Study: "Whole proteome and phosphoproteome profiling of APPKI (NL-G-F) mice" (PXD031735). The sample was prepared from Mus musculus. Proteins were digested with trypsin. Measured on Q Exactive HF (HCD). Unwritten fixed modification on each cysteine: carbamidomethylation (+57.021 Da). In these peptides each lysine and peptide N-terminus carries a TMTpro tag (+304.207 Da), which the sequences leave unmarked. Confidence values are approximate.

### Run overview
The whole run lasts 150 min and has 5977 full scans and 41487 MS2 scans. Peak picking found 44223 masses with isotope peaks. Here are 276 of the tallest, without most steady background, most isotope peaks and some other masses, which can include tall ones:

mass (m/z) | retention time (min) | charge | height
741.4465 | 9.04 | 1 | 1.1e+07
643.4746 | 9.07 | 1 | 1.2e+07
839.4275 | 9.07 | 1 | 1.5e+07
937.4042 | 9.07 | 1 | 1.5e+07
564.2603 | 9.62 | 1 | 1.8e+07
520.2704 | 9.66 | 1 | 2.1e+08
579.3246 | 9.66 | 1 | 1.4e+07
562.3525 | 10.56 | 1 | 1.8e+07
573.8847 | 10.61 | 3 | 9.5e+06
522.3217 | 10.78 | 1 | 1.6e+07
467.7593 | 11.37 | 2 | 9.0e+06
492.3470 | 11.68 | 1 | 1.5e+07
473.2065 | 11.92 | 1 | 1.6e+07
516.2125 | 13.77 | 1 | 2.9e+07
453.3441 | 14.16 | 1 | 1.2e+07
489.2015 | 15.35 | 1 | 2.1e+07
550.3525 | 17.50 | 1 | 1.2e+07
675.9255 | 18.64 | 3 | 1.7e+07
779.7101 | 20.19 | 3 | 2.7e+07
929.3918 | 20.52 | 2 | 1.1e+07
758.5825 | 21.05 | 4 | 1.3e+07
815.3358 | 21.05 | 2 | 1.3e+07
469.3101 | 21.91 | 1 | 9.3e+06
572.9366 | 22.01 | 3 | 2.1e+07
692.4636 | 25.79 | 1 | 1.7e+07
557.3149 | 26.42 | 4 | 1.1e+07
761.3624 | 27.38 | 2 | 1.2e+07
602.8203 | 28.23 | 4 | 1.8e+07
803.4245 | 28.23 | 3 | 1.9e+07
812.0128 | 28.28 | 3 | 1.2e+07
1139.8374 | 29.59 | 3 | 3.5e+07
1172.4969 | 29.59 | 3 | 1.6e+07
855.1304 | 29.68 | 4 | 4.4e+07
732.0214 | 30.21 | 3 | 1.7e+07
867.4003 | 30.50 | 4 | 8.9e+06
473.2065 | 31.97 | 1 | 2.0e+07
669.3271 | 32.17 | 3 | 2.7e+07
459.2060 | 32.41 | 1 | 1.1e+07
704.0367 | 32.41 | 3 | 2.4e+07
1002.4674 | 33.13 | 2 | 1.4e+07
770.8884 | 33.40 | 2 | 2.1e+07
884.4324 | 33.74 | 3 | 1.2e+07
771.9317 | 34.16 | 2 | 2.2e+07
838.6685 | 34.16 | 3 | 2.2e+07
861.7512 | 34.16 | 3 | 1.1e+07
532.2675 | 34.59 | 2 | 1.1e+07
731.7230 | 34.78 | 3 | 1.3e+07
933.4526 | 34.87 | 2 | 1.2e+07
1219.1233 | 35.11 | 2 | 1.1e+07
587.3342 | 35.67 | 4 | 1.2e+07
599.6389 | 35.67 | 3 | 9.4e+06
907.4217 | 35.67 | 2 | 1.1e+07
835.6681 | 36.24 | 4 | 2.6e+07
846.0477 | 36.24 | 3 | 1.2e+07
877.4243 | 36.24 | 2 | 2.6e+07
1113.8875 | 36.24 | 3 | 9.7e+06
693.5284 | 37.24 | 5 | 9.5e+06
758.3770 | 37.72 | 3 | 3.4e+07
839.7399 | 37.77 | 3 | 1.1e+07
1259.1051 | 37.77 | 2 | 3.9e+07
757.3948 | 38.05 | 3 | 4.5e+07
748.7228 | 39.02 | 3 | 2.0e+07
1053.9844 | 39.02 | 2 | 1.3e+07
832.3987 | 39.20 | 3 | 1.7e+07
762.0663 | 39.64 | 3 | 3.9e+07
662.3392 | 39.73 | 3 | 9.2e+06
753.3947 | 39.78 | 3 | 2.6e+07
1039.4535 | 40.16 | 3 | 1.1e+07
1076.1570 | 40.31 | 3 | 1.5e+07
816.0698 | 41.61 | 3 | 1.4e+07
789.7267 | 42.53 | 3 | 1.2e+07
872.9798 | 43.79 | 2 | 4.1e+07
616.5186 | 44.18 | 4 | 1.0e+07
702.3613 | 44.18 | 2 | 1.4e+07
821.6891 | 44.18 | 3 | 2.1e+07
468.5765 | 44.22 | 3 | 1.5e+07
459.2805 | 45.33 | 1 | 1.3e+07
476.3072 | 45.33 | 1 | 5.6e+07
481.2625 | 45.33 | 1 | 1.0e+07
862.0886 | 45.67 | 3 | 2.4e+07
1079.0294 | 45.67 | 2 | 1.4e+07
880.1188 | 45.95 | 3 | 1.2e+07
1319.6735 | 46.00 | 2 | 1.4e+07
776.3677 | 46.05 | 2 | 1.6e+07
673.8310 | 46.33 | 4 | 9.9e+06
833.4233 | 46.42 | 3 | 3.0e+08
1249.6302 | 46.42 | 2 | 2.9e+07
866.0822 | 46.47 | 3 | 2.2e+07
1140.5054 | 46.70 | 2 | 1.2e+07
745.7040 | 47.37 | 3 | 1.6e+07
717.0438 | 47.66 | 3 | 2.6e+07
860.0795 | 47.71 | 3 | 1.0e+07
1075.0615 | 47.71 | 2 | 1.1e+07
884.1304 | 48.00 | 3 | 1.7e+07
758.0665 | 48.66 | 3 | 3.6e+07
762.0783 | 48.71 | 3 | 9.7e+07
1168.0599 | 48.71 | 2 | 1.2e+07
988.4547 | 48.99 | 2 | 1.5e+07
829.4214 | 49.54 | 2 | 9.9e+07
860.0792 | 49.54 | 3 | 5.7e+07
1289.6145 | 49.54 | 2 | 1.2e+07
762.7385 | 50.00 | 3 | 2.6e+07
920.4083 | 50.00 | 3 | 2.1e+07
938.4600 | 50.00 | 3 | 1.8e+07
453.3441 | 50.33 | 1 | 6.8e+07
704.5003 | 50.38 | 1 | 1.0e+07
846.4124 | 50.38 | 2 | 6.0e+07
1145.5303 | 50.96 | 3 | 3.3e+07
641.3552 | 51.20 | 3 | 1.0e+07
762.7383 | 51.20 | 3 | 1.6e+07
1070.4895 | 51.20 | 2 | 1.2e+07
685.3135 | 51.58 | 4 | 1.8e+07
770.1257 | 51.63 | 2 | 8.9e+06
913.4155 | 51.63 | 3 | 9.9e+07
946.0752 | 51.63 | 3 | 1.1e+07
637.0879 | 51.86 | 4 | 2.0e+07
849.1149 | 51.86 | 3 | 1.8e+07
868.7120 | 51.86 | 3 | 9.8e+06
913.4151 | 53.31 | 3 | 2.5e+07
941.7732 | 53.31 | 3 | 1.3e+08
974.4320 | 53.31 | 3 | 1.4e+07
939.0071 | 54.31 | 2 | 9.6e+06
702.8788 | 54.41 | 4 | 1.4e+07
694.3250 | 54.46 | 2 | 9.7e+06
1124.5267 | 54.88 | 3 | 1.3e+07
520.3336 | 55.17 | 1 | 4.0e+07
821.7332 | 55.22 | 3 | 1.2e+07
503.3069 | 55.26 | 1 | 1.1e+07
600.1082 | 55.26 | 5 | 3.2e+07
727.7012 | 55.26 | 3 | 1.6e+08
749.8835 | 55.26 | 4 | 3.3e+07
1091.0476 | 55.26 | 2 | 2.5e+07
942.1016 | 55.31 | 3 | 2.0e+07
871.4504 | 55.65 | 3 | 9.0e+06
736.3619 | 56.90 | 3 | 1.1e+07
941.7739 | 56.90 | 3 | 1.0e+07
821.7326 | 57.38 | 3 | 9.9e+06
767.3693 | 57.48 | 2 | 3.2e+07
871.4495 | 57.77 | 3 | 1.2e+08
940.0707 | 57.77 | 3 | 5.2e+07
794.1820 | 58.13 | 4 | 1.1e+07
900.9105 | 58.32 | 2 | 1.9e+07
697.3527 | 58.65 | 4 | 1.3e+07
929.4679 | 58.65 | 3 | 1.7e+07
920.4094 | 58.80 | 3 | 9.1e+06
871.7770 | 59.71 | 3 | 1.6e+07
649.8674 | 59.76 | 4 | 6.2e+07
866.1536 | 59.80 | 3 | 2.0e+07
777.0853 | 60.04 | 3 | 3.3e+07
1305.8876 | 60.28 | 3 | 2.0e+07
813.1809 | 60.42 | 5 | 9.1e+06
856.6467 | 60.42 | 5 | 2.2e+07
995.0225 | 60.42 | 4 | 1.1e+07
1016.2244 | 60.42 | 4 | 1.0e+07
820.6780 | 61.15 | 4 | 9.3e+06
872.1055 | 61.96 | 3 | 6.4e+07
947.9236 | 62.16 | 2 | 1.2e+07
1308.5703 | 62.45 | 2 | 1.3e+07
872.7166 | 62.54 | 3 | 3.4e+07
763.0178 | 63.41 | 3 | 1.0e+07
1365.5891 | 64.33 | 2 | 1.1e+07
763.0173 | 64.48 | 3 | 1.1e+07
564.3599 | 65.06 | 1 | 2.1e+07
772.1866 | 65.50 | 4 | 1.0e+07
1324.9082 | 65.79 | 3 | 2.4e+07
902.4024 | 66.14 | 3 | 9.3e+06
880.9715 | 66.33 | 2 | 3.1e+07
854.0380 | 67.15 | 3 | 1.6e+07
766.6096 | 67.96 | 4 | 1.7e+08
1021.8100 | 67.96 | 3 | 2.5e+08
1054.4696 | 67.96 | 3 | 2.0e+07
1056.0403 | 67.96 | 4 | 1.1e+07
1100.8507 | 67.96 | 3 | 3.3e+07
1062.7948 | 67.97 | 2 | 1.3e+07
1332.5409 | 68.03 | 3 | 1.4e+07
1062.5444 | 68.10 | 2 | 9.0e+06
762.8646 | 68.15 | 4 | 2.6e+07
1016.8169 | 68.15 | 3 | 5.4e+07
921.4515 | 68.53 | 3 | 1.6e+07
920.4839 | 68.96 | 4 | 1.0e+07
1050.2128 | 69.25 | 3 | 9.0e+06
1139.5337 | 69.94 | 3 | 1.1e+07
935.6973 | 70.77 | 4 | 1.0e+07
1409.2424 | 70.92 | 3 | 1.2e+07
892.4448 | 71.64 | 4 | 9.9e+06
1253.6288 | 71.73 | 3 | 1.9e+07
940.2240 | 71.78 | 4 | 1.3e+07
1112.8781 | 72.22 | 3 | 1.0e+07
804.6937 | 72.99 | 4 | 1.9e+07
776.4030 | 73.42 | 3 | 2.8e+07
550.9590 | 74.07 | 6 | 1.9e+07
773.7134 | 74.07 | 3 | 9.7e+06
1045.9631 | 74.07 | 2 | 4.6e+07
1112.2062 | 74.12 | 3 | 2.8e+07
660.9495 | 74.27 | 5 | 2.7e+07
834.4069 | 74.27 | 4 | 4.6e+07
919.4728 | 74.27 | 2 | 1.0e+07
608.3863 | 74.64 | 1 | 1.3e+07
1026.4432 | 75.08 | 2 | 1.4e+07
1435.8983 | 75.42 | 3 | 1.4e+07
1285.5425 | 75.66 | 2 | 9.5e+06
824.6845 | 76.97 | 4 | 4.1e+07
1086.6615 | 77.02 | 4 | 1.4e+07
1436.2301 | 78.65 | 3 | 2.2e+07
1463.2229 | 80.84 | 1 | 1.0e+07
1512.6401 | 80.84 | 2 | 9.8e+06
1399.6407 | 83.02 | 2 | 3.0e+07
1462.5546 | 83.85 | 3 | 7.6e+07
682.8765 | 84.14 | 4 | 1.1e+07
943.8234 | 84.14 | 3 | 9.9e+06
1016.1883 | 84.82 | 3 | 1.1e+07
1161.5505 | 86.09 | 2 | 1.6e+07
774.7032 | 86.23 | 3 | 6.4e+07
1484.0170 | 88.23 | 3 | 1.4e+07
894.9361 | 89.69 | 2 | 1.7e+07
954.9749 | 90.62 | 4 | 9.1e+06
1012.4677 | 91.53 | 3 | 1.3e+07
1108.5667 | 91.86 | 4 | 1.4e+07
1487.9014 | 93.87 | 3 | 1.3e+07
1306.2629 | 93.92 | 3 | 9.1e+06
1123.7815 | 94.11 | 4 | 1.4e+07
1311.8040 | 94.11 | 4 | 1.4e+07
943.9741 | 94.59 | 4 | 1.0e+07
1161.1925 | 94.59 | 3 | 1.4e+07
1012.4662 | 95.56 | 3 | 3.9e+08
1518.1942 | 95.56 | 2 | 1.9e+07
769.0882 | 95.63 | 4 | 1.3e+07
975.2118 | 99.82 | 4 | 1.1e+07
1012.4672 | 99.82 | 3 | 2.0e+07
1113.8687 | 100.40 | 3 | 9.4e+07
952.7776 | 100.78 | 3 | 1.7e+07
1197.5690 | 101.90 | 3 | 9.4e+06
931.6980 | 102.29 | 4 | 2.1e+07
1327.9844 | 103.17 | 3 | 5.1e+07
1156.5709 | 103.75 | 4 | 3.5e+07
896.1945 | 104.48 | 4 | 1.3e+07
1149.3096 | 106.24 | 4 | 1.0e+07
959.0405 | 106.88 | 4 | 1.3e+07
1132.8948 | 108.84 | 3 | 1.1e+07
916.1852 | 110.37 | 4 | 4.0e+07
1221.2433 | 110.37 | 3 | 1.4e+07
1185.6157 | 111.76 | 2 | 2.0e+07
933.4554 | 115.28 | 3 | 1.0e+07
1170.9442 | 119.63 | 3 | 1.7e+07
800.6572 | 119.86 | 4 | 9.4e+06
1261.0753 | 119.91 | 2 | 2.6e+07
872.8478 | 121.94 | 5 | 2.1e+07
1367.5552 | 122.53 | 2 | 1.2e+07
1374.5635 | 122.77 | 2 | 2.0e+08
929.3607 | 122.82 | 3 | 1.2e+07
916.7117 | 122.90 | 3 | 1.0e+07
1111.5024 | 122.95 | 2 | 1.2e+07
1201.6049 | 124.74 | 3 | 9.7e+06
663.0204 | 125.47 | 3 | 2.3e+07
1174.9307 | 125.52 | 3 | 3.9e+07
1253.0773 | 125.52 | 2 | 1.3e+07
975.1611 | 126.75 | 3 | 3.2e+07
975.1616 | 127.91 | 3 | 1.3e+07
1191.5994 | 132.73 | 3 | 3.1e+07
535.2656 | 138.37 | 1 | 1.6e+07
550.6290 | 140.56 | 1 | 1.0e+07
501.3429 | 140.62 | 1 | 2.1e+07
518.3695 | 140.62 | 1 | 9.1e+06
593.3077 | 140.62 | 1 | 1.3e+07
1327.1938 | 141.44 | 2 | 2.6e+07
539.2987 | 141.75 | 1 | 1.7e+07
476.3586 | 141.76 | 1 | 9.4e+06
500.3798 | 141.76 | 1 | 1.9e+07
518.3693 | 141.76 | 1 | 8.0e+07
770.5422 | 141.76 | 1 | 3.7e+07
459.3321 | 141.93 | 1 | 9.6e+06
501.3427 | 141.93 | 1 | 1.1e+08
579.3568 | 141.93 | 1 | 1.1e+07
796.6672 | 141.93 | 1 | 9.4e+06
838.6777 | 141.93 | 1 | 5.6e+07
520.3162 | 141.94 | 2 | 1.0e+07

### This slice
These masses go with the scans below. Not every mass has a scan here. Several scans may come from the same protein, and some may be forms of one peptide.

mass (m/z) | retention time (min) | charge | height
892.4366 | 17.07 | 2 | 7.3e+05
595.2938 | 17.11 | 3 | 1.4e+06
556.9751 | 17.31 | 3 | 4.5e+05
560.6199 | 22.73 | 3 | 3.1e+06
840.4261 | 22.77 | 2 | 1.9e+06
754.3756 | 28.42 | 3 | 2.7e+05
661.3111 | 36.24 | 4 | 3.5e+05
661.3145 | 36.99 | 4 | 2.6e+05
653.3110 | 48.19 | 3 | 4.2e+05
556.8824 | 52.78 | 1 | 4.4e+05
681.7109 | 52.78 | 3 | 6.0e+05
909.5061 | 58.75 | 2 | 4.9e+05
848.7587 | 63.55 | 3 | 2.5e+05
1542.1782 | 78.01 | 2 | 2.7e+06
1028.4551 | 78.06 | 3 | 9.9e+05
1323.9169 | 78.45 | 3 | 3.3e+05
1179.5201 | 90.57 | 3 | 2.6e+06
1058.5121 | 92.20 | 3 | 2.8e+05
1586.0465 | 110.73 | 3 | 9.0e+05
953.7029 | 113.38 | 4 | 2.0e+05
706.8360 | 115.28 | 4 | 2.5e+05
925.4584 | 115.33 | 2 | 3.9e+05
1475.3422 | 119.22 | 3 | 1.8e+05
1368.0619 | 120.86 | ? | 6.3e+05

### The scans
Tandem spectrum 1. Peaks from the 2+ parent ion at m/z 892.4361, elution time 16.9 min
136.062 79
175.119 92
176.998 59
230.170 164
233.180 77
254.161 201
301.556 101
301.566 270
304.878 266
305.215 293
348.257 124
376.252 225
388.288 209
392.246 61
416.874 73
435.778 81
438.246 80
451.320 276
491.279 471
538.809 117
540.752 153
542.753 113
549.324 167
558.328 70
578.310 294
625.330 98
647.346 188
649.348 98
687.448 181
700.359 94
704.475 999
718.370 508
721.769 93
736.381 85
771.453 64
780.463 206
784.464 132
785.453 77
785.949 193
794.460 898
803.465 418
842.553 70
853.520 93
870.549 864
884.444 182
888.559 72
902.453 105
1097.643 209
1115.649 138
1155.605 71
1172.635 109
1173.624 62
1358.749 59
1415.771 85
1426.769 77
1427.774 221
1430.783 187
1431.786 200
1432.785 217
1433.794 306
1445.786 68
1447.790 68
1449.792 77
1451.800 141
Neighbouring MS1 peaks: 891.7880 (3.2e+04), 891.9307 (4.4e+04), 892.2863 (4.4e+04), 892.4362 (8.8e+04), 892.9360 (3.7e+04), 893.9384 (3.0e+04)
First choice: ADSAS(ph)PS(ph)PRK, very strong
Source protein: G protein-regulated inducer of neurite outgrowth 1 (Gprin1, Q3UNH4)
What each peak is: 451.32 y1; 704.48 y3; 376.25 b1; 491.28 b2; 578.31 b3; 649.35 b4; 687.45 y3-NH3; 870.55 y5-H3PO4; 435.78 y5-H3PO4 2+; 718.37 b5-H3PO4; 348.26 a1; 305.22 cleaved tag

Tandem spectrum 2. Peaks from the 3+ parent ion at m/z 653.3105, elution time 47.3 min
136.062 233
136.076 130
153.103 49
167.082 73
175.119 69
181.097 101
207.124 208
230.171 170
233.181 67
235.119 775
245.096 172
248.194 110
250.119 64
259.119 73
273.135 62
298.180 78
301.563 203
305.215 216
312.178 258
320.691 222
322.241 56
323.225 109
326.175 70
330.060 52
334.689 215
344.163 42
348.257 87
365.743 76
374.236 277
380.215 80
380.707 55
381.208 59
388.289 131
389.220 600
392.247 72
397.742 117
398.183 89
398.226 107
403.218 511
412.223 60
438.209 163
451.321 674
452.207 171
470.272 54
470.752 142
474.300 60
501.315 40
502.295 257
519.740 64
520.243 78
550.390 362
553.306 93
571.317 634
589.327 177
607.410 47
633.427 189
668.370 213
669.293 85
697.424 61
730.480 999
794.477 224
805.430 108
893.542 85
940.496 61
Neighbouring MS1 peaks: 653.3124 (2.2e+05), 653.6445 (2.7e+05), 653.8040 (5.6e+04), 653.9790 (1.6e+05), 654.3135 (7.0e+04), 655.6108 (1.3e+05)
First choice: SQS(ph)PHY(ph)PM(ox)VK, moderate; or S(ph)QSPHY(ph)PM(ox)VK, very weak; or S(ph)QS(ph)PHYPM(ox)VK, very weak
Too few site-determining ions to place the modification firmly.
Source protein: Smad nuclear-interacting protein 1 (Snip1, Q8BIZ6)
What each peak is (first sequence): 451.32 y1; 550.39 y2; 697.42 y3; 794.48 y4; 397.74 y4 2+; 392.25 b1; 633.43 y3-CH4SO; 730.48 y4-CH4SO; 365.74 y4-CH4SO 2+; 502.30 b2-H2O; 589.33 b3-H3PO4; 669.29 b3-H2O; 412.22 b5-H3PO4 2+; 452.21 b5-H2O 2+; 344.16 internal PM(ox)V; 136.08 immonium Y; 305.22 cleaved tag

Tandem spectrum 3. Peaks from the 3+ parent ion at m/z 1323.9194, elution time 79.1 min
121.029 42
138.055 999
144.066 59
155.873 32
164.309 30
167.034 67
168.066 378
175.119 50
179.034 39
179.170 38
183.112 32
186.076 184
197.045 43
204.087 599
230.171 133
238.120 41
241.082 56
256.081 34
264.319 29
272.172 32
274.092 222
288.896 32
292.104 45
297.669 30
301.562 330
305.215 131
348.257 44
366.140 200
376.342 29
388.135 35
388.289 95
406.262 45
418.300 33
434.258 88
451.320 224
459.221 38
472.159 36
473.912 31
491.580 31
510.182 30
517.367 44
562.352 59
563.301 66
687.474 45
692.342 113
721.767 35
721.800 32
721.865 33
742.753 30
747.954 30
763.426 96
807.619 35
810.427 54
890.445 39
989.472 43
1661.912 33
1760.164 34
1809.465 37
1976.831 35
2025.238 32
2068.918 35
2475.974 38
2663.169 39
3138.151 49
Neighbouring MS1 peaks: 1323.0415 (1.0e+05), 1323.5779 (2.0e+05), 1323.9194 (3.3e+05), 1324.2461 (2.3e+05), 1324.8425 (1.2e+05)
First choice: unidentified

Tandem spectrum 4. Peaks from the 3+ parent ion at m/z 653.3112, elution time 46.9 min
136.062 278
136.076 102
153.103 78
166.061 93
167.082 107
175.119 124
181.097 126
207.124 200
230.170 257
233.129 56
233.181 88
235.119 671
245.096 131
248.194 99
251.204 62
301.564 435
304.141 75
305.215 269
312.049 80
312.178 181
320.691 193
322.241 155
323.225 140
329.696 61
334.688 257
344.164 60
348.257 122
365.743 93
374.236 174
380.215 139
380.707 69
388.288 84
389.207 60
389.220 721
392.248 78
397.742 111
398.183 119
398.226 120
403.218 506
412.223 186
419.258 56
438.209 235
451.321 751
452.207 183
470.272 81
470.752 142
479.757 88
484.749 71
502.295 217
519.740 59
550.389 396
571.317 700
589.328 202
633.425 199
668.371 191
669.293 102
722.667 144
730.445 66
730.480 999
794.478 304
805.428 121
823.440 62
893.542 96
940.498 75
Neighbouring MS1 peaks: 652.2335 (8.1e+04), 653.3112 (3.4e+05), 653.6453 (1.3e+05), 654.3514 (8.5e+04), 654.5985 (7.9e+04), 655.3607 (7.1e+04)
First choice: SQS(ph)PHY(ph)PM(ox)VK, moderate; or S(ph)QSPHY(ph)PM(ox)VK, very weak
Too few site-determining ions to place the modification firmly.
Source protein: Smad nuclear-interacting protein 1 (Snip1, Q8BIZ6)
What each peak is (first sequence): 451.32 y1; 550.39 y2; 794.48 y4; 397.74 y4 2+; 392.25 b1; 633.43 y3-CH4SO; 730.48 y4-CH4SO; 365.74 y4-CH4SO 2+; 502.30 b2-H2O; 589.33 b3-H3PO4; 669.29 b3-H2O; 823.44 b5-H3PO4; 412.22 b5-H3PO4 2+; 452.21 b5-H2O 2+; 344.16 internal PM(ox)V; 136.08 immonium Y; 305.22 cleaved tag

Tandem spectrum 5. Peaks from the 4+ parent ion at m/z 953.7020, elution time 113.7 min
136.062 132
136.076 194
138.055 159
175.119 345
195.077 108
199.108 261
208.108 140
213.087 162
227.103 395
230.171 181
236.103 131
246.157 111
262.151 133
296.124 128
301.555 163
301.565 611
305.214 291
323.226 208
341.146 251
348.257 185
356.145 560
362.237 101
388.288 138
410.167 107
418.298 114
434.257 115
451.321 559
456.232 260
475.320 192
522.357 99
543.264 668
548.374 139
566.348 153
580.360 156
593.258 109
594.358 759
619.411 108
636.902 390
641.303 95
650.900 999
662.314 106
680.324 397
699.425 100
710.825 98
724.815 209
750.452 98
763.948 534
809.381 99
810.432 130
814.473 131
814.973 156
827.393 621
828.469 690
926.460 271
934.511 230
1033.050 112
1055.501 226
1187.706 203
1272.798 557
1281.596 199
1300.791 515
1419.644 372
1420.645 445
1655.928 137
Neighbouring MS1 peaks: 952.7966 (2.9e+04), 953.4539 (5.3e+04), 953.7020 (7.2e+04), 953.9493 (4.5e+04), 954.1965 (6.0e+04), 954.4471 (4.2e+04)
First choice: TRPTILGSGLPEEPDQS(ph)LSS(ph)PEEVFHSGHSR isolated at M+1, weak; or TRPTILGSGLPEEPDQSLS(ph)S(ph)PEEVFHSGHSR isolated at M+1, very weak; or TRPTILGSGLPEEPDQS(ph)LS(ph)SPEEVFHSGHSR isolated at M+1, very weak
Too few site-determining ions to place the modification firmly.
Source protein: Early estrogen-induced gene 1 protein (Eeig1, Q78T81)
What each peak is (first sequence): 175.12 y1; 262.15 y2; 456.23 y4; 543.26 y5; 680.32 y6; 827.39 y7; 926.46 y8; 1055.50 y9; 1281.60 y11; 641.30 y11 2+; 1187.71 b9; 594.36 b9 2+; 1300.79 b10; 650.90 b10 2+; 699.43 b11 2+; 763.95 b12 2+; 1655.93 b13; 828.47 b13 2+; 934.51 b15 2+; 662.31 y6-H2O; 809.38 y7-H2O; 1033.05 b17-H3PO4 2+; 1272.80 a10; 199.11 internal PT; 213.09 internal PD; 227.10 internal PE; 341.15 internal PDQ; 356.15 internal PEE; 305.21 cleaved tag

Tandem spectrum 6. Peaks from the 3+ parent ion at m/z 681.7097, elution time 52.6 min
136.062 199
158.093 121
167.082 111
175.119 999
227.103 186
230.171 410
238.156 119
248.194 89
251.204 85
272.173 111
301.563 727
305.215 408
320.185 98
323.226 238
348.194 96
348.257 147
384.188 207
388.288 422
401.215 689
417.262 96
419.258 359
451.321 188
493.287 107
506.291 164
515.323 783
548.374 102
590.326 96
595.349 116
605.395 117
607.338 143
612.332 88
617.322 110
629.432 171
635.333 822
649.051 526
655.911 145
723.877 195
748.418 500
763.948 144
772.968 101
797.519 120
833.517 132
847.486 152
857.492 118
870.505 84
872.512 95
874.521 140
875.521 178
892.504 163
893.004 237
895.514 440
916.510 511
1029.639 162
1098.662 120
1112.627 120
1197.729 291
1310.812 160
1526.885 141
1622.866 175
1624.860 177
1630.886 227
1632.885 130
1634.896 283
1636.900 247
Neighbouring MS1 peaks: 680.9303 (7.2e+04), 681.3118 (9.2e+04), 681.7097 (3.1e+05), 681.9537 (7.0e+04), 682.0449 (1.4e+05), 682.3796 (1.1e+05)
First choice: NSELVS(ph)PVKPER, very strong
Source protein: G protein-regulated inducer of neurite outgrowth 1 (Gprin1, Q3UNH4)
What each peak is: 175.12 y1; 401.22 y3; 833.52 y4; 417.26 y4 2+; 1029.64 y6; 515.32 y6 2+; 1624.86 y11; 419.26 b1; 506.29 b2; 635.33 b3; 748.42 b4; 847.49 b5; 158.09 y1-NH3; 384.19 y3-NH3; 1098.66 y7-H3PO4; 1197.73 y8-H3PO4; 1310.81 y9-H3PO4; 655.91 y9-H3PO4 2+; 1526.89 y11-H3PO4; 763.95 y11-H3PO4 2+; 617.32 b3-H2O; 916.51 b6-H3PO4; 1112.63 b8-H3PO4; 772.97 b9-H3PO4 2+; 607.34 a3; 649.05 prec-H3PO4 3+; 227.10 internal PE; 629.43 internal PVK; 305.22 cleaved tag

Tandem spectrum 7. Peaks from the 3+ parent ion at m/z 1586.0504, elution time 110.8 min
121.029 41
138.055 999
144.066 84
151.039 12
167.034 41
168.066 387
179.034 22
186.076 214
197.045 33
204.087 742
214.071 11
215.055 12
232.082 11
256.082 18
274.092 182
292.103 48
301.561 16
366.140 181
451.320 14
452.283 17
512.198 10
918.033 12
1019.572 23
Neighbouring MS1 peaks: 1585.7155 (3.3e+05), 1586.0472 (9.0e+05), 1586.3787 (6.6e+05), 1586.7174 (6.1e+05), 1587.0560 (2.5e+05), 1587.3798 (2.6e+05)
First choice: FIN(HexNAc6Hex6Fuc1NeuAc2)STFLEQK isolated at M+2, strong
Source protein: Synaptic vesicle glycoprotein 2B (Sv2b, Q8BG39)
What each peak is: 451.32 y1; 452.28 b1; 138.06 oxonium HexNAc fragment; 144.07 oxonium HexNAc fragment; 168.07 oxonium HexNAc-2H2O; 186.08 oxonium HexNAc-H2O; 204.09 oxonium HexNAc; 274.09 oxonium NeuAc-H2O; 292.10 oxonium NeuAc; 366.14 oxonium HexHexNAc; 512.20 oxonium HexHexNAcFuc; 918.03 Y0 2+; 1019.57 Y1 2+

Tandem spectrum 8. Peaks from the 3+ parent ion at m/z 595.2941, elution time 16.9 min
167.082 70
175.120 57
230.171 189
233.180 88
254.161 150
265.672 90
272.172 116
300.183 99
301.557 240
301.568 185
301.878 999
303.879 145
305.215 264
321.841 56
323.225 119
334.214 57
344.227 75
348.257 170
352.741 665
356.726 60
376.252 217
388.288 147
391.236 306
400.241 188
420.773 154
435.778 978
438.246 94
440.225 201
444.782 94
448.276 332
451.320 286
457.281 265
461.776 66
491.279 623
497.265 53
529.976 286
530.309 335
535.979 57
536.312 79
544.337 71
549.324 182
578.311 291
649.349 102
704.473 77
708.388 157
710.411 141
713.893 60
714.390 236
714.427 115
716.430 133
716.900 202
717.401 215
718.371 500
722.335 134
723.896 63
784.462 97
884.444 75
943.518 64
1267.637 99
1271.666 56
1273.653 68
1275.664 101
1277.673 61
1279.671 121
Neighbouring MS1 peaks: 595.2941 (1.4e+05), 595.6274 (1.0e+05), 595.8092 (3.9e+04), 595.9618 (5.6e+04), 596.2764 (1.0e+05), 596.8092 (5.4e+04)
Same neutral mass as scan 1, at another charge and at about the same time. The peaks in common include that scan's b1, b2, b3, b4, y1 and y3.
First choice: ADSAS(ph)PS(ph)PRK, very strong
Source protein: G protein-regulated inducer of neurite outgrowth 1 (Gprin1, Q3UNH4)
What each peak is: 451.32 y1; 704.47 y3; 352.74 y3 2+; 376.25 b1; 491.28 b2; 578.31 b3; 649.35 b4; 344.23 y3-NH3 2+; 435.78 y5-H3PO4 2+; 718.37 b5-H3PO4; 348.26 a1; 305.22 cleaved tag

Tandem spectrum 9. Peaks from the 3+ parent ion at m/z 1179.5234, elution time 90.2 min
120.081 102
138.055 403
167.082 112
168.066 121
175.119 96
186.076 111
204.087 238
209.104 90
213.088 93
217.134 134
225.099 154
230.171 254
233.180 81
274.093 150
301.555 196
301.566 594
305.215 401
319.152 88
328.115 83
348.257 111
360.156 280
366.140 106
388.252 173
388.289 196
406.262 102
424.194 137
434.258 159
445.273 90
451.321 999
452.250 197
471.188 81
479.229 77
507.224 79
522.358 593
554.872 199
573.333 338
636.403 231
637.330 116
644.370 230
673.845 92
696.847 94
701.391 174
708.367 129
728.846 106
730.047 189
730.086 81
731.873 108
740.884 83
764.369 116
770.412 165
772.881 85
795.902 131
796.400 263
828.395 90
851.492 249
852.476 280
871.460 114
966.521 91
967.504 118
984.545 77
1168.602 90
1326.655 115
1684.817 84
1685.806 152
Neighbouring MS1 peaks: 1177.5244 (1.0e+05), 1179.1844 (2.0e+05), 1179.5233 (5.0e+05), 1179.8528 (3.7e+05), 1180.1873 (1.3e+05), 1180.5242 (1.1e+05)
First choice: M(ox)GQAGS(ph)TISNS(ph)HAQPFDFPDDSQ(deam)NAK isolated at M+1, very weak; or M(ox)GQAGS(ph)TISNS(ph)HAQPFDFPDDSQNAK isolated at M+2, very weak; or M(ox)GQAGS(ph)TIS(ph)NSHAQPFDFPDDSQNAK isolated at M+2, very weak; or M(ox)GQAGS(ph)T(ph)ISNSHAQPFDFPDDSQNAK isolated at M+2, very weak
Source protein: Gap junction alpha-1 protein (Gja1, P23242), if the peptide is right
What each peak is (first sequence): 451.32 y1; 522.36 y2; 636.40 y3; 852.48 y5; 967.50 y6; 1326.66 y9; 1685.81 y12; 452.25 b1; 637.33 b3; 708.37 b4; 445.27 b2-CH4SO; 573.33 b3-CH4SO; 644.37 b4-CH4SO; 701.39 b5-CH4SO; 328.12 internal PDD; 360.16 internal PFD; 507.22 internal PFDF; 120.08 immonium F; 305.22 cleaved tag

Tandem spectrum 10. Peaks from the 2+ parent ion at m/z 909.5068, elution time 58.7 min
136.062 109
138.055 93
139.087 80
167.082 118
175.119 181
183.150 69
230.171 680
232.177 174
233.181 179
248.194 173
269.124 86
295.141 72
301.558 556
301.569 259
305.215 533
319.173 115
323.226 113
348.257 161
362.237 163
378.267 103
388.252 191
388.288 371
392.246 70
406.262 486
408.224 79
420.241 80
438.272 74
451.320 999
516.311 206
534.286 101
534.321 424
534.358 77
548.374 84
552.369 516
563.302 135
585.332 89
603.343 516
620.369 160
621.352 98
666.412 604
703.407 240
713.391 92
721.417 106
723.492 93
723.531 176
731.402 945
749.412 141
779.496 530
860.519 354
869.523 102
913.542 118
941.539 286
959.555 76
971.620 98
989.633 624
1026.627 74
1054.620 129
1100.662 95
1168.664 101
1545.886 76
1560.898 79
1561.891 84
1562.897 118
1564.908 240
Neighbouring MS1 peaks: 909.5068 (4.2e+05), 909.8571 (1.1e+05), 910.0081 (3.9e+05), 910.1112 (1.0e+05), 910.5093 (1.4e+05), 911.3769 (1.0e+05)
First choice: TQS(ph)QPILNTK, very strong
Source protein: Potassium voltage-gated channel subfamily B member 1 (Kcnb1, Q03717)
What each peak is: 451.32 y1; 552.37 y2; 666.41 y3; 779.50 y4; 989.63 y6; 406.26 b1; 534.32 b2; 534.36 y2-H2O; 971.62 y6-H2O; 1100.66 y7-NH3; 516.31 b2-H2O; 603.34 b3-H3PO4; 731.40 b4-H3PO4; 941.54 b6-H3PO4; 1054.62 b7-H3PO4; 1168.66 b8-H3PO4; 378.27 a1; 860.52 prec-H3PO4 2+; 438.27 internal PILN; 305.22 cleaved tag

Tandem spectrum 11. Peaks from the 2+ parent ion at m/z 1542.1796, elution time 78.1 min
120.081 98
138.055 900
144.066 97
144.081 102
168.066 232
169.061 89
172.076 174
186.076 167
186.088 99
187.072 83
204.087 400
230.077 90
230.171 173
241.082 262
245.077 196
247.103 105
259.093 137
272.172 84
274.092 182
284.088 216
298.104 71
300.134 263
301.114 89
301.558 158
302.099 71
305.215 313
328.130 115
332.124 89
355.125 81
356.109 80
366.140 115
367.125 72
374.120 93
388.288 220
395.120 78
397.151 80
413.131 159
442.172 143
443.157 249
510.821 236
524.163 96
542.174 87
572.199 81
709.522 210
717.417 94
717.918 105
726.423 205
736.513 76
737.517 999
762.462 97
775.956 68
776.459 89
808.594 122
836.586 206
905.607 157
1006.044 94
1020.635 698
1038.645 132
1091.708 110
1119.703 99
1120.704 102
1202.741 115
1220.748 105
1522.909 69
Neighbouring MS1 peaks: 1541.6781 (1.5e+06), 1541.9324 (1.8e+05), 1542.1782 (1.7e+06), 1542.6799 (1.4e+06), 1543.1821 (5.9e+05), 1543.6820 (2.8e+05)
First choice: KVS(ph)DVTSSGVQS(ph)FDEEEGDANN isolated at M+1, moderate; or KVSDVT(ph)SSGVQS(ph)FDEEEGDANN isolated at M+1, very weak
Too few site-determining ions to place the modification firmly.
Source protein: Protein FAM131B (Fam131b, Q3TY60), if the peptide is right
What each peak is (first sequence): 247.10 y2; 737.52 b1; 836.59 b2; 230.08 y2-NH3; 301.11 y3-NH3; 905.61 b3-H3PO4; 1020.64 b4-H3PO4; 1119.70 b5-H3PO4; 1220.75 b6-H3PO4; 709.52 a1; 808.59 a2; 284.09 internal EGD-H2O; 302.10 internal EGD; 356.11 internal DEE-H2O; 374.12 internal DEE; 120.08 immonium F; 305.22 cleaved tag; 1120.70 b5-H3PO4 M+1

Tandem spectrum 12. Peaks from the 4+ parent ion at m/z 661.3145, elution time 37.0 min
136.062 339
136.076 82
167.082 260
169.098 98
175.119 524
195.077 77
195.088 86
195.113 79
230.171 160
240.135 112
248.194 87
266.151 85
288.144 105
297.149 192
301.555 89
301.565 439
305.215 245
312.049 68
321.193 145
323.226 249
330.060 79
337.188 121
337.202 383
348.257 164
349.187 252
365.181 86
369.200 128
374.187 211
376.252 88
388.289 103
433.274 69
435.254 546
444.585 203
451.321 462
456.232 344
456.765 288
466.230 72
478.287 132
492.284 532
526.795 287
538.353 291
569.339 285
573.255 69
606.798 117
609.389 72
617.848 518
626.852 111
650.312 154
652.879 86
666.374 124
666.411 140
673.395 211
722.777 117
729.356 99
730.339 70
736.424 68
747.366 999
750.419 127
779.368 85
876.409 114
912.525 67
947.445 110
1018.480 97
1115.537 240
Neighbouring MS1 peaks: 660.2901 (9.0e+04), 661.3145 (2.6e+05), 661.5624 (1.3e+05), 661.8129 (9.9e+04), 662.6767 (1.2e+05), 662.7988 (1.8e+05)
First choice: RPDAPAAS(ph)LS(ph)PPAAEPGHSGHR, very strong
Source protein: Smad nuclear-interacting protein 1 (Snip1, Q8BIZ6)
What each peak is: 175.12 y1; 369.20 y3; 456.23 y4; 297.15 y5 2+; 650.31 y6; 747.37 y7; 374.19 y7 2+; 876.41 y8; 947.45 y9; 1018.48 y10; 1115.54 y11; 606.80 y12 2+; 673.40 b3; 337.20 b3 2+; 912.53 b6; 456.77 b6 2+; 492.28 b7 2+; 288.14 y5-H2O 2+; 729.36 y7-H2O; 730.34 y7-NH3; 365.18 y7-H2O 2+; 526.80 b8-H3PO4 2+; 169.10 internal AP; 195.09 internal GH; 195.11 internal PP; 240.14 internal APA; 266.15 internal PPA; 337.19 internal PPAA; 466.23 internal PPAAE; 573.26 internal PGHSGH; 305.22 cleaved tag

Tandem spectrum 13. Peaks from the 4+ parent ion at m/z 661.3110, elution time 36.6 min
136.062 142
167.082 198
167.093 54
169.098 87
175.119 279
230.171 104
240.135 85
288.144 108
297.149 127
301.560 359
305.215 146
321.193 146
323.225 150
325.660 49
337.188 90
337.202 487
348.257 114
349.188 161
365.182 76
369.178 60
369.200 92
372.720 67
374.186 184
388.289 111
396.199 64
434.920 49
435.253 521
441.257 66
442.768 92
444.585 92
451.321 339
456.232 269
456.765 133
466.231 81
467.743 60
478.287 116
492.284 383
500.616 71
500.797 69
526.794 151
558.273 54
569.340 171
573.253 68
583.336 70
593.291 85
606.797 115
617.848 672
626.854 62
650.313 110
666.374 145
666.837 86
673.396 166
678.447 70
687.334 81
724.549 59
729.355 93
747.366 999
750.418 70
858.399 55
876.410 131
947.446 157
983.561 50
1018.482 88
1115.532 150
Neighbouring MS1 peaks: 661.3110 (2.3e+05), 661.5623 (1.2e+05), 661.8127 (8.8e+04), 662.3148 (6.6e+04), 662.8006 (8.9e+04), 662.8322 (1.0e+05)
Same precursor as scan 12 and at about the same time. Shared peaks include scan 12's y6, y7, y7 2+, y8, y9, y10, y11 and y12 2+.
First choice: RPDAPAAS(ph)LS(ph)PPAAEPGHSGHR, very strong
Source protein: Smad nuclear-interacting protein 1 (Snip1, Q8BIZ6)
What each peak is: 175.12 y1; 369.20 y3; 456.23 y4; 593.29 y5; 297.15 y5 2+; 650.31 y6; 325.66 y6 2+; 747.37 y7; 374.19 y7 2+; 876.41 y8; 947.45 y9; 1018.48 y10; 1115.53 y11; 558.27 y11 2+; 606.80 y12 2+; 673.40 b3; 337.20 b3 2+; 372.72 b4 2+; 456.77 b6 2+; 983.56 b7; 492.28 b7 2+; 288.14 y5-H2O 2+; 729.36 y7-H2O; 365.18 y7-H2O 2+; 858.40 y8-H2O; 526.79 b8-H3PO4 2+; 583.34 b9-H3PO4 2+; 666.84 b10-H3PO4 2+; 169.10 internal AP; 240.14 internal APA; 337.19 internal PPAA; 369.18 internal PAAE; 466.23 internal PPAAE; 573.25 internal PGHSGH; 305.22 cleaved tag

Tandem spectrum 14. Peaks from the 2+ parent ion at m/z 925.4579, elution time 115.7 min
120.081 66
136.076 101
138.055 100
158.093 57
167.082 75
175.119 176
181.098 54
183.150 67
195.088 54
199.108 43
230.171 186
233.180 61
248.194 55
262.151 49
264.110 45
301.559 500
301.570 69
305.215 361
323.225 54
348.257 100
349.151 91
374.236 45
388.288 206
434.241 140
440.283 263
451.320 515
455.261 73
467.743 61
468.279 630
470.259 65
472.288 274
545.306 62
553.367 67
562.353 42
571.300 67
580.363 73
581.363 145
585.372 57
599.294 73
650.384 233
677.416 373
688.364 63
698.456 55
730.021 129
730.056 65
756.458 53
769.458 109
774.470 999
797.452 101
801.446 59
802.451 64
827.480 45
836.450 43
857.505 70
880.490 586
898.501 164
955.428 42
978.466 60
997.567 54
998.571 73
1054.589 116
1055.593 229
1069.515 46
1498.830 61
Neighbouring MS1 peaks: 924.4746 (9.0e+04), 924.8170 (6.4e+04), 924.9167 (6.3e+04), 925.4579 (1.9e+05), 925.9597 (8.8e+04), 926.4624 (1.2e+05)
First choice: YLS(ph)FT(ph)PPEK, very strong
Source protein: Serine/threonine-protein kinase PAK 2 (Pak2, Q8CIN4)
What each peak is: 451.32 y1; 580.36 y2; 677.42 y3; 774.47 y4; 468.28 b1; 581.36 b2; 562.35 y2-H2O; 756.46 y4-H2O; 857.51 y5-H3PO4; 650.38 b3-H3PO4; 797.45 b4-H3PO4; 978.47 b5-H3PO4; 440.28 a1; 553.37 a2; 120.08 immonium F; 136.08 immonium Y; 305.22 cleaved tag

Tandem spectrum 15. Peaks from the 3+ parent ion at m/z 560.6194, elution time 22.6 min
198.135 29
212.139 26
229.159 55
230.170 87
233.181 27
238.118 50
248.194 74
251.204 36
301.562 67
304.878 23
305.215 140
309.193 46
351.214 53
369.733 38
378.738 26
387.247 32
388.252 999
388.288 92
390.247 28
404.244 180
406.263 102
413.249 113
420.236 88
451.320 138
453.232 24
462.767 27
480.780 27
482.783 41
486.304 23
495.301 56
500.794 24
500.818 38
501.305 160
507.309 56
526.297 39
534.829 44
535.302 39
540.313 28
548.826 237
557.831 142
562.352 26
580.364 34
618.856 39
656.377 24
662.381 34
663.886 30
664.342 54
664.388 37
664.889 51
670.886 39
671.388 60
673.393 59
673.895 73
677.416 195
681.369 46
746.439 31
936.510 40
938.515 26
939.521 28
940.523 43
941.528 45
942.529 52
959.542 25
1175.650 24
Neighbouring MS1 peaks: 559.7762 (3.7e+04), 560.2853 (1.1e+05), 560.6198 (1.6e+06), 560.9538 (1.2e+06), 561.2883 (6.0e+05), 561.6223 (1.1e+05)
First choice: T(ph)PPRS(ph)PEK, very strong
Source protein: Potassium voltage-gated channel subfamily B member 1 (Kcnb1, Q03717)
What each peak is: 451.32 y1; 580.36 y2; 677.42 y3; 562.35 y2-H2O; 746.44 y4-H3PO4; 548.83 y7-H3PO4 2+; 369.73 b4-H3PO4 2+; 453.23 b5-H3PO4 2+; 305.22 cleaved tag

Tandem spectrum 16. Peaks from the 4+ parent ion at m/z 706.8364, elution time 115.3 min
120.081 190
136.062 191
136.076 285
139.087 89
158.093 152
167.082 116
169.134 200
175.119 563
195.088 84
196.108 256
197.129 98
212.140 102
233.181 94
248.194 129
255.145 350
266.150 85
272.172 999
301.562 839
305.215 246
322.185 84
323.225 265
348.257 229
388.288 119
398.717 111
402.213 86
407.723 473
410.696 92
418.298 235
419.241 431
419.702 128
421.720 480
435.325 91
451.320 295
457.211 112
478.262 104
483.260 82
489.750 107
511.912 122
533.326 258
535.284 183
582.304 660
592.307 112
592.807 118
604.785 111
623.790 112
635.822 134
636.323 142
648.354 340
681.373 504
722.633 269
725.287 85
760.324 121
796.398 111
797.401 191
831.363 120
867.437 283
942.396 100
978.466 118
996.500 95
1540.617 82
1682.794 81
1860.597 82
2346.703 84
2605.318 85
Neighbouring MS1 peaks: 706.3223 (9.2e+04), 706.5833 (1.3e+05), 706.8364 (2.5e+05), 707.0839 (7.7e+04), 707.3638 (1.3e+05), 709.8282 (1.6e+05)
First choice: LDDGHLNNSLRS(ph)PVQ(deam)AGVY(ph)FR isolated at M+1, weak; or LDDGHLNNSLRS(ph)PVQAGVY(ph)FR isolated at M+2, very weak; or LDDGHLNN(deam)SLRS(ph)PVQAGVY(ph)FR isolated at M+1, very weak
The 1 Da shift has two readings: isotope or deamidation.
Source protein: Galectin-like protein 2 (Lgalsl2, Q7TPX9), if the peptide is right
What each peak is (first sequence): 175.12 y1; 322.19 y2; 418.30 b1; 533.33 b2; 648.35 b3; 421.72 b5 2+; 478.26 b6 2+; 535.28 b7 2+; 592.31 b8 2+; 635.82 b9 2+; 158.09 y1-NH3; 120.08 immonium F; 136.08 immonium Y; 305.22 cleaved tag; 592.81 b8 2+ M+1; 636.32 b9 2+ M+1

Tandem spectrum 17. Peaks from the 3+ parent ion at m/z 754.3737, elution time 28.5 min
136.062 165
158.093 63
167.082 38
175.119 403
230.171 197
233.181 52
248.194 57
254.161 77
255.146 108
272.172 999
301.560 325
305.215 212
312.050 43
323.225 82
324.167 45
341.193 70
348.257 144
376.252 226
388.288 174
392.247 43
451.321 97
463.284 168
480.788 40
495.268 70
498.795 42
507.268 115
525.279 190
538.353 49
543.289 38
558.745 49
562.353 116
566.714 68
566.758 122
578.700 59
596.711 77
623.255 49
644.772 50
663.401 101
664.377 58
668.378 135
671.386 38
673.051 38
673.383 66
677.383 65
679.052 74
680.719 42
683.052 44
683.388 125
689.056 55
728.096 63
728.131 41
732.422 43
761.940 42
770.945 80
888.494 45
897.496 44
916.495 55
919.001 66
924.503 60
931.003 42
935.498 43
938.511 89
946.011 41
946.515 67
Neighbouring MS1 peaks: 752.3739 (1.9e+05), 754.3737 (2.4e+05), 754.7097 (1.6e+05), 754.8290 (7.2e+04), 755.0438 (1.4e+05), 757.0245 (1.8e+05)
First choice: ASVTSTSTS(ph)KPSS(ph)PR, weak; or ASVTSTST(ph)SKPSS(ph)PR, very weak; or ASVTS(ph)TSTSKPSS(ph)PR, very weak; or ASVTSTS(ph)TSKPSS(ph)PR, very weak
Too few site-determining ions to place the modification firmly.
Source protein: ubiquitinyl hydrolase 1 (Usp31, E9Q6Y8)
What each peak is (first sequence): 175.12 y1; 272.17 y2; 623.26 y5; 376.25 b1; 463.28 b2; 562.35 b3; 663.40 b4; 938.51 b7; 158.09 y1-NH3; 254.16 y2-H2O; 255.15 y2-NH3; 341.19 y3-H3PO4; 525.28 y5-H3PO4; 732.42 b5-H2O; 770.95 b10-H3PO4 2+; 348.26 a1; 305.22 cleaved tag

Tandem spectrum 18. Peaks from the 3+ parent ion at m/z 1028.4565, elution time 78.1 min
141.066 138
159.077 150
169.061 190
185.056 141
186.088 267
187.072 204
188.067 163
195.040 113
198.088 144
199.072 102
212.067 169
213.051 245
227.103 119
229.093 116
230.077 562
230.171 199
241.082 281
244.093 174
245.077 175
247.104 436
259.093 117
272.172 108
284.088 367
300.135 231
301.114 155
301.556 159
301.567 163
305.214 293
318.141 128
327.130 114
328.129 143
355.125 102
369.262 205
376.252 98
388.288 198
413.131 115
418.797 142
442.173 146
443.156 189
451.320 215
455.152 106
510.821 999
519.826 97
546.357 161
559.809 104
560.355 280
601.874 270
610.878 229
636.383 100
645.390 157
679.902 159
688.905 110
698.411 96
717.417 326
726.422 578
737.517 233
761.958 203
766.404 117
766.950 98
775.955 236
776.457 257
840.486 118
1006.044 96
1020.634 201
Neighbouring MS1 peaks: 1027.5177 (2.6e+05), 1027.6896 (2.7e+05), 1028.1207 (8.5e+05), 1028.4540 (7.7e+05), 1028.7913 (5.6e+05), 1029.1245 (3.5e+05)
First choice: KVS(ph)DVTSSGVQS(ph)FDEEEGDANN isolated at M+1, moderate
Source protein: Protein FAM131B (Fam131b, Q3TY60), if the peptide is right
What each peak is: 247.10 y2; 318.14 y3; 737.52 b1; 369.26 b1 2+; 418.80 b2 2+; 559.81 b4 2+; 229.09 y2-H2O; 230.08 y2-NH3; 301.11 y3-NH3; 1020.63 b4-H3PO4; 510.82 b4-H3PO4 2+; 560.36 b5-H3PO4 2+; 610.88 b6-H3PO4 2+; 726.42 b9-H3PO4 2+; 766.40 b9-H2O 2+; 775.96 b10-H3PO4 2+; 244.09 internal GDA; 305.21 cleaved tag; 776.46 b10-H3PO4 2+ M+1

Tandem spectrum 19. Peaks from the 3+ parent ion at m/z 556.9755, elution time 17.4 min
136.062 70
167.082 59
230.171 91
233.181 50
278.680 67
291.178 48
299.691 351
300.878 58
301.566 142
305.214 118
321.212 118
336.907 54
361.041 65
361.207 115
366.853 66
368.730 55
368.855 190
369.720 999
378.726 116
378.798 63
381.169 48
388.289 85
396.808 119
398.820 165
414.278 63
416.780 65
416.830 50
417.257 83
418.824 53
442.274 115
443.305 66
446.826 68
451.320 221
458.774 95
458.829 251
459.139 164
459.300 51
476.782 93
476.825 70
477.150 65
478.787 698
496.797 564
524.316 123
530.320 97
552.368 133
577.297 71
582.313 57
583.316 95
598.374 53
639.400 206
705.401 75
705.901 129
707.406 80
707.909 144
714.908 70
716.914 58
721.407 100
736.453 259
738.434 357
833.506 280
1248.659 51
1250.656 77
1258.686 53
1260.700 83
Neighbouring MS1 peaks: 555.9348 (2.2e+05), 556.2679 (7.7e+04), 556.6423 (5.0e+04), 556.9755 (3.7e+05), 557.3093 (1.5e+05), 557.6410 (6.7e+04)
First choice: HGVGT(ph)PKER, strong
Source protein: Zinc finger protein 407 (Zfp407, G3UVV3)
What each peak is: 736.45 y3; 368.73 y3 2+; 833.51 y4; 417.26 y4 2+; 442.27 b1; 458.77 y5-H3PO4 2+; 577.30 y7-NH3 2+; 414.28 a1

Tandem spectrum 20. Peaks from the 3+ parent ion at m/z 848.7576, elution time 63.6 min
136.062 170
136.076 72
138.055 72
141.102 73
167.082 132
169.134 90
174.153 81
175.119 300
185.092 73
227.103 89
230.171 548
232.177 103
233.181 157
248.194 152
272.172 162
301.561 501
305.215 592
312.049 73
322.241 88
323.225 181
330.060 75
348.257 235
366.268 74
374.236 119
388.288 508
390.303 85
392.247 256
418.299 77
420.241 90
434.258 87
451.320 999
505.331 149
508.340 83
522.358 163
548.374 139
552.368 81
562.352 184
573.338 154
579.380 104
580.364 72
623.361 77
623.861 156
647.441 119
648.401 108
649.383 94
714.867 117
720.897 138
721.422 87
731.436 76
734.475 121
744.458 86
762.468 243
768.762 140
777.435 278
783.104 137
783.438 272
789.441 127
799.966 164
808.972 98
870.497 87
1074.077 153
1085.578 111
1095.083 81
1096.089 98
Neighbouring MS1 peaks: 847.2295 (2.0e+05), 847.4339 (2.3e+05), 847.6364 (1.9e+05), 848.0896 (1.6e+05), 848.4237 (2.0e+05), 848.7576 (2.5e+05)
First choice: SIGSLPEREPSAST(ph)S(ph)QK isolated at M+2, very weak; or SIGSLPEREPSAS(ph)TS(ph)QK isolated at M+2, very weak; or SIGSLPEREPS(ph)ASTS(ph)QK isolated at M+2, very weak; or SIGSLPEREPSAS(ph)T(ph)SQK isolated at M+2, very weak
Too few site-determining ions to place the modification firmly.
Source protein: G protein-regulated inducer of neurite outgrowth 1 (Gprin1, Q3UNH4), if the peptide is right
What each peak is (first sequence): 451.32 y1; 579.38 y2; 392.25 b1; 505.33 b2; 562.35 b3; 649.38 b4; 762.47 b5; 648.40 y3-H3PO4; 744.46 b5-H2O; 734.48 a5; 305.22 cleaved tag

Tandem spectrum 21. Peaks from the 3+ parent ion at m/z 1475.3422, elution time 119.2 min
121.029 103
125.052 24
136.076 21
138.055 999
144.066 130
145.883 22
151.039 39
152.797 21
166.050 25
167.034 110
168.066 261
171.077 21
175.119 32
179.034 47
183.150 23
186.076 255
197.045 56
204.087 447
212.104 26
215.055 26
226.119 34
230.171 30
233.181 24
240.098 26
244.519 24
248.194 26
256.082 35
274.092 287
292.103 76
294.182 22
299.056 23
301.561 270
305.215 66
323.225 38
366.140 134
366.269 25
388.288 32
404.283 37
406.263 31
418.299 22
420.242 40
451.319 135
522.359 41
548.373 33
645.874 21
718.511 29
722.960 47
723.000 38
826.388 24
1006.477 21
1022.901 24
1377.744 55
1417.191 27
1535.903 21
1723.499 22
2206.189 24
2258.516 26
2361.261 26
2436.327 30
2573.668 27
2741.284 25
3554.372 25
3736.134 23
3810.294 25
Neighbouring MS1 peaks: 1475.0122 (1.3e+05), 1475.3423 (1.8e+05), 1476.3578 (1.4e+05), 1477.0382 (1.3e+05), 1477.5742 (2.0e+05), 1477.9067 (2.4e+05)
First choice: no reliable match

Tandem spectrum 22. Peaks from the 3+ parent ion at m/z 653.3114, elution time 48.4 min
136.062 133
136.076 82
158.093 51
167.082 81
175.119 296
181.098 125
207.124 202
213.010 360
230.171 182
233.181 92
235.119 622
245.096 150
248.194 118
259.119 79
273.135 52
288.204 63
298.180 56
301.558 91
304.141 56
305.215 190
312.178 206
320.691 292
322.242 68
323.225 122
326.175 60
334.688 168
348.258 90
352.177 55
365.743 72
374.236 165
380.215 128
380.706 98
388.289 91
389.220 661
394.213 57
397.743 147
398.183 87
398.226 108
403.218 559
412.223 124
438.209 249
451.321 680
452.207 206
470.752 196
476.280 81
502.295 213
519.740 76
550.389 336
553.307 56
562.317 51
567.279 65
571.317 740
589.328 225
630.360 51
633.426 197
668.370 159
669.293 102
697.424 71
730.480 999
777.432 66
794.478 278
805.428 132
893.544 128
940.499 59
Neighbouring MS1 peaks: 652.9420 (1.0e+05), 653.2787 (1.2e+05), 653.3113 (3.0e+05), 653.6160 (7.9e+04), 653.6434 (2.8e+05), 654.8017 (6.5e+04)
First choice: S(ph)QSPHY(ph)PM(ox)VK, moderate; or S(ph)QS(ph)PHYPM(ox)VK, very weak; or SQS(ph)PHY(ph)PM(ox)VK, very weak
Too few site-determining ions to place the modification firmly.
Source protein: Smad nuclear-interacting protein 1 (Snip1, Q8BIZ6)
What each peak is (first sequence): 451.32 y1; 550.39 y2; 697.42 y3; 794.48 y4; 397.74 y4 2+; 633.43 y3-CH4SO; 730.48 y4-CH4SO; 365.74 y4-CH4SO 2+; 502.30 b2-H3PO4; 589.33 b3-H3PO4; 669.29 b3-H2O; 412.22 b5-H3PO4 2+; 452.21 b5-H2O 2+; 136.08 immonium Y; 305.22 cleaved tag

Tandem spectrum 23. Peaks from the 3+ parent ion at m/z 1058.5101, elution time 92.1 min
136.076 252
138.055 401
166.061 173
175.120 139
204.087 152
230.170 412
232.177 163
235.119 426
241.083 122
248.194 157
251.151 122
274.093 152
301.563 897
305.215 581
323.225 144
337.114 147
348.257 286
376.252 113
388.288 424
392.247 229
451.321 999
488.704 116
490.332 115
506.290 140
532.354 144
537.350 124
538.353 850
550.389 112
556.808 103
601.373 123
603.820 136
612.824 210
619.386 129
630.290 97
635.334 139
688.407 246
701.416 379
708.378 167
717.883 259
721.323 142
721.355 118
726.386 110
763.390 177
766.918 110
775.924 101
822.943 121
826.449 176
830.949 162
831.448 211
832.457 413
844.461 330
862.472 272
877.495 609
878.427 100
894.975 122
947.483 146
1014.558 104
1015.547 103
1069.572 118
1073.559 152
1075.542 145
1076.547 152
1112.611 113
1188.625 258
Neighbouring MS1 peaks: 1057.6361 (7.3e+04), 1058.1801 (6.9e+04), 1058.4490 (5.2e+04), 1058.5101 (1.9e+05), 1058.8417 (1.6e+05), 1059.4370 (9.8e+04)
First choice: ARSSS(ph)S(ph)PQHLNVQQLQDMYSK isolated at M+1, very weak; or ARSS(ph)SS(ph)PQHLNVQQLQDMYSK isolated at M+1, very weak; or ARS(ph)SSS(ph)PQHLNVQQLQDMYSK isolated at M+1, very weak; or ARSS(ph)S(ph)SPQHLNVQQLQDMYSK isolated at M+1, very weak
Too few site-determining ions to place the modification firmly.
Source protein: Potassium voltage-gated channel subfamily B member 1 (Kcnb1, Q03717)
What each peak is (first sequence): 451.32 y1; 538.35 y2; 701.42 y3; 832.46 y4; 947.48 y5; 1075.54 y6; 1188.63 y7; 376.25 b1; 532.35 b2; 619.39 b3; 601.37 b3-H2O; 688.41 b4-H2O; 348.26 a1; 136.08 immonium Y; 305.22 cleaved tag; 1076.55 y6 M+1

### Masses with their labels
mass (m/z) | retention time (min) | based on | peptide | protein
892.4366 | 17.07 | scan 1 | ADSAS(ph)PS(ph)PRK | Gprin1
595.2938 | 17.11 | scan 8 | ADSAS(ph)PS(ph)PRK | Gprin1
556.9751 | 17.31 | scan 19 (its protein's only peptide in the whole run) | HGVGT(ph)PKER | Zfp407 (rests on one peptide)
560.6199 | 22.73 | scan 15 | T(ph)PPRS(ph)PEK | Kcnb1
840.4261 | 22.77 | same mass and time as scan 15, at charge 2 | T(ph)PPRS(ph)PEK | Kcnb1
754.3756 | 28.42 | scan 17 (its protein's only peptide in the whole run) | ASVTSTSTS(ph)KPSS(ph)PR (site uncertain) | Usp31 (rests on one peptide)
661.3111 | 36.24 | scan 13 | RPDAPAAS(ph)LS(ph)PPAAEPGHSGHR | Snip1
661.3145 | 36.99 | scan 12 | RPDAPAAS(ph)LS(ph)PPAAEPGHSGHR | Snip1
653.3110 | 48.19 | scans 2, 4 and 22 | SQS(ph)PHY(ph)PM(ox)VK (site uncertain) | Snip1
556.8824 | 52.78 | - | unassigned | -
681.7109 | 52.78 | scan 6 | NSELVS(ph)PVKPER | Gprin1
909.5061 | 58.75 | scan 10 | TQS(ph)QPILNTK | Kcnb1
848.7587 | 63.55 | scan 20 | SIGSLPEREPSAST(ph)S(ph)QK isolated at M+2 (only a guess) | Gprin1, if the peptide is right
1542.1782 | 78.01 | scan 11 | KVS(ph)DVTSSGVQS(ph)FDEEEGDANN isolated at M+1 (uncertain) | Fam131b, if the peptide is right
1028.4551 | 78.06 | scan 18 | KVS(ph)DVTSSGVQS(ph)FDEEEGDANN isolated at M+1 (uncertain) | Fam131b, if the peptide is right
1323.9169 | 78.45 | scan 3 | unassigned | -
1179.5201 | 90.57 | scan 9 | M(ox)GQAGS(ph)TISNS(ph)HAQPFDFPDDSQ(deam)NAK isolated at M+1 (only a guess) | Gja1, if the peptide is right
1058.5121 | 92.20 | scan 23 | ARSSS(ph)S(ph)PQHLNVQQLQDMYSK isolated at M+1 (site uncertain) | Kcnb1
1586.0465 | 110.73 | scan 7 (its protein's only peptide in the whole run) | FIN(HexNAc6Hex6Fuc1NeuAc2)STFLEQK isolated at M+2 | Sv2b (rests on one peptide)
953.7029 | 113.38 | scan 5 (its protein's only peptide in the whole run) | TRPTILGSGLPEEPDQS(ph)LSS(ph)PEEVFHSGHSR isolated at M+1 (site uncertain) | Eeig1 (rests on one peptide)
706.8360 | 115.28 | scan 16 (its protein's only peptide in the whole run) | LDDGHLNNSLRS(ph)PVQ(deam)AGVY(ph)FR isolated at M+1 (only a guess) | Lgalsl2, if the peptide is right (rests on one peptide)
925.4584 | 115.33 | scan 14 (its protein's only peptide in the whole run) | YLS(ph)FT(ph)PPEK | Pak2 (rests on one peptide)
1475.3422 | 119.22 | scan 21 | unassigned | -
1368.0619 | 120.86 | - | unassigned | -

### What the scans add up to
- Scans 1, 6 and 8: 2 peptides of G protein-regulated inducer of neurite outgrowth 1 (Gprin1, Q3UNH4). These scans cover residues 364-375 and 616-625 of its 932 residues. Scan 20 may belong here too.
- Scans 2, 4, 12, 13 and 22: 2 peptides of Smad nuclear-interacting protein 1 (Snip1, Q8BIZ6). These scans cover residues 41-62 and 89-98 of its 383 residues.
- Scans 10, 15 and 23: 3 peptides of Potassium voltage-gated channel subfamily B member 1 (Kcnb1, Q03717). These scans cover residues 515-535, 539-548 and 732-739 of its 857 residues.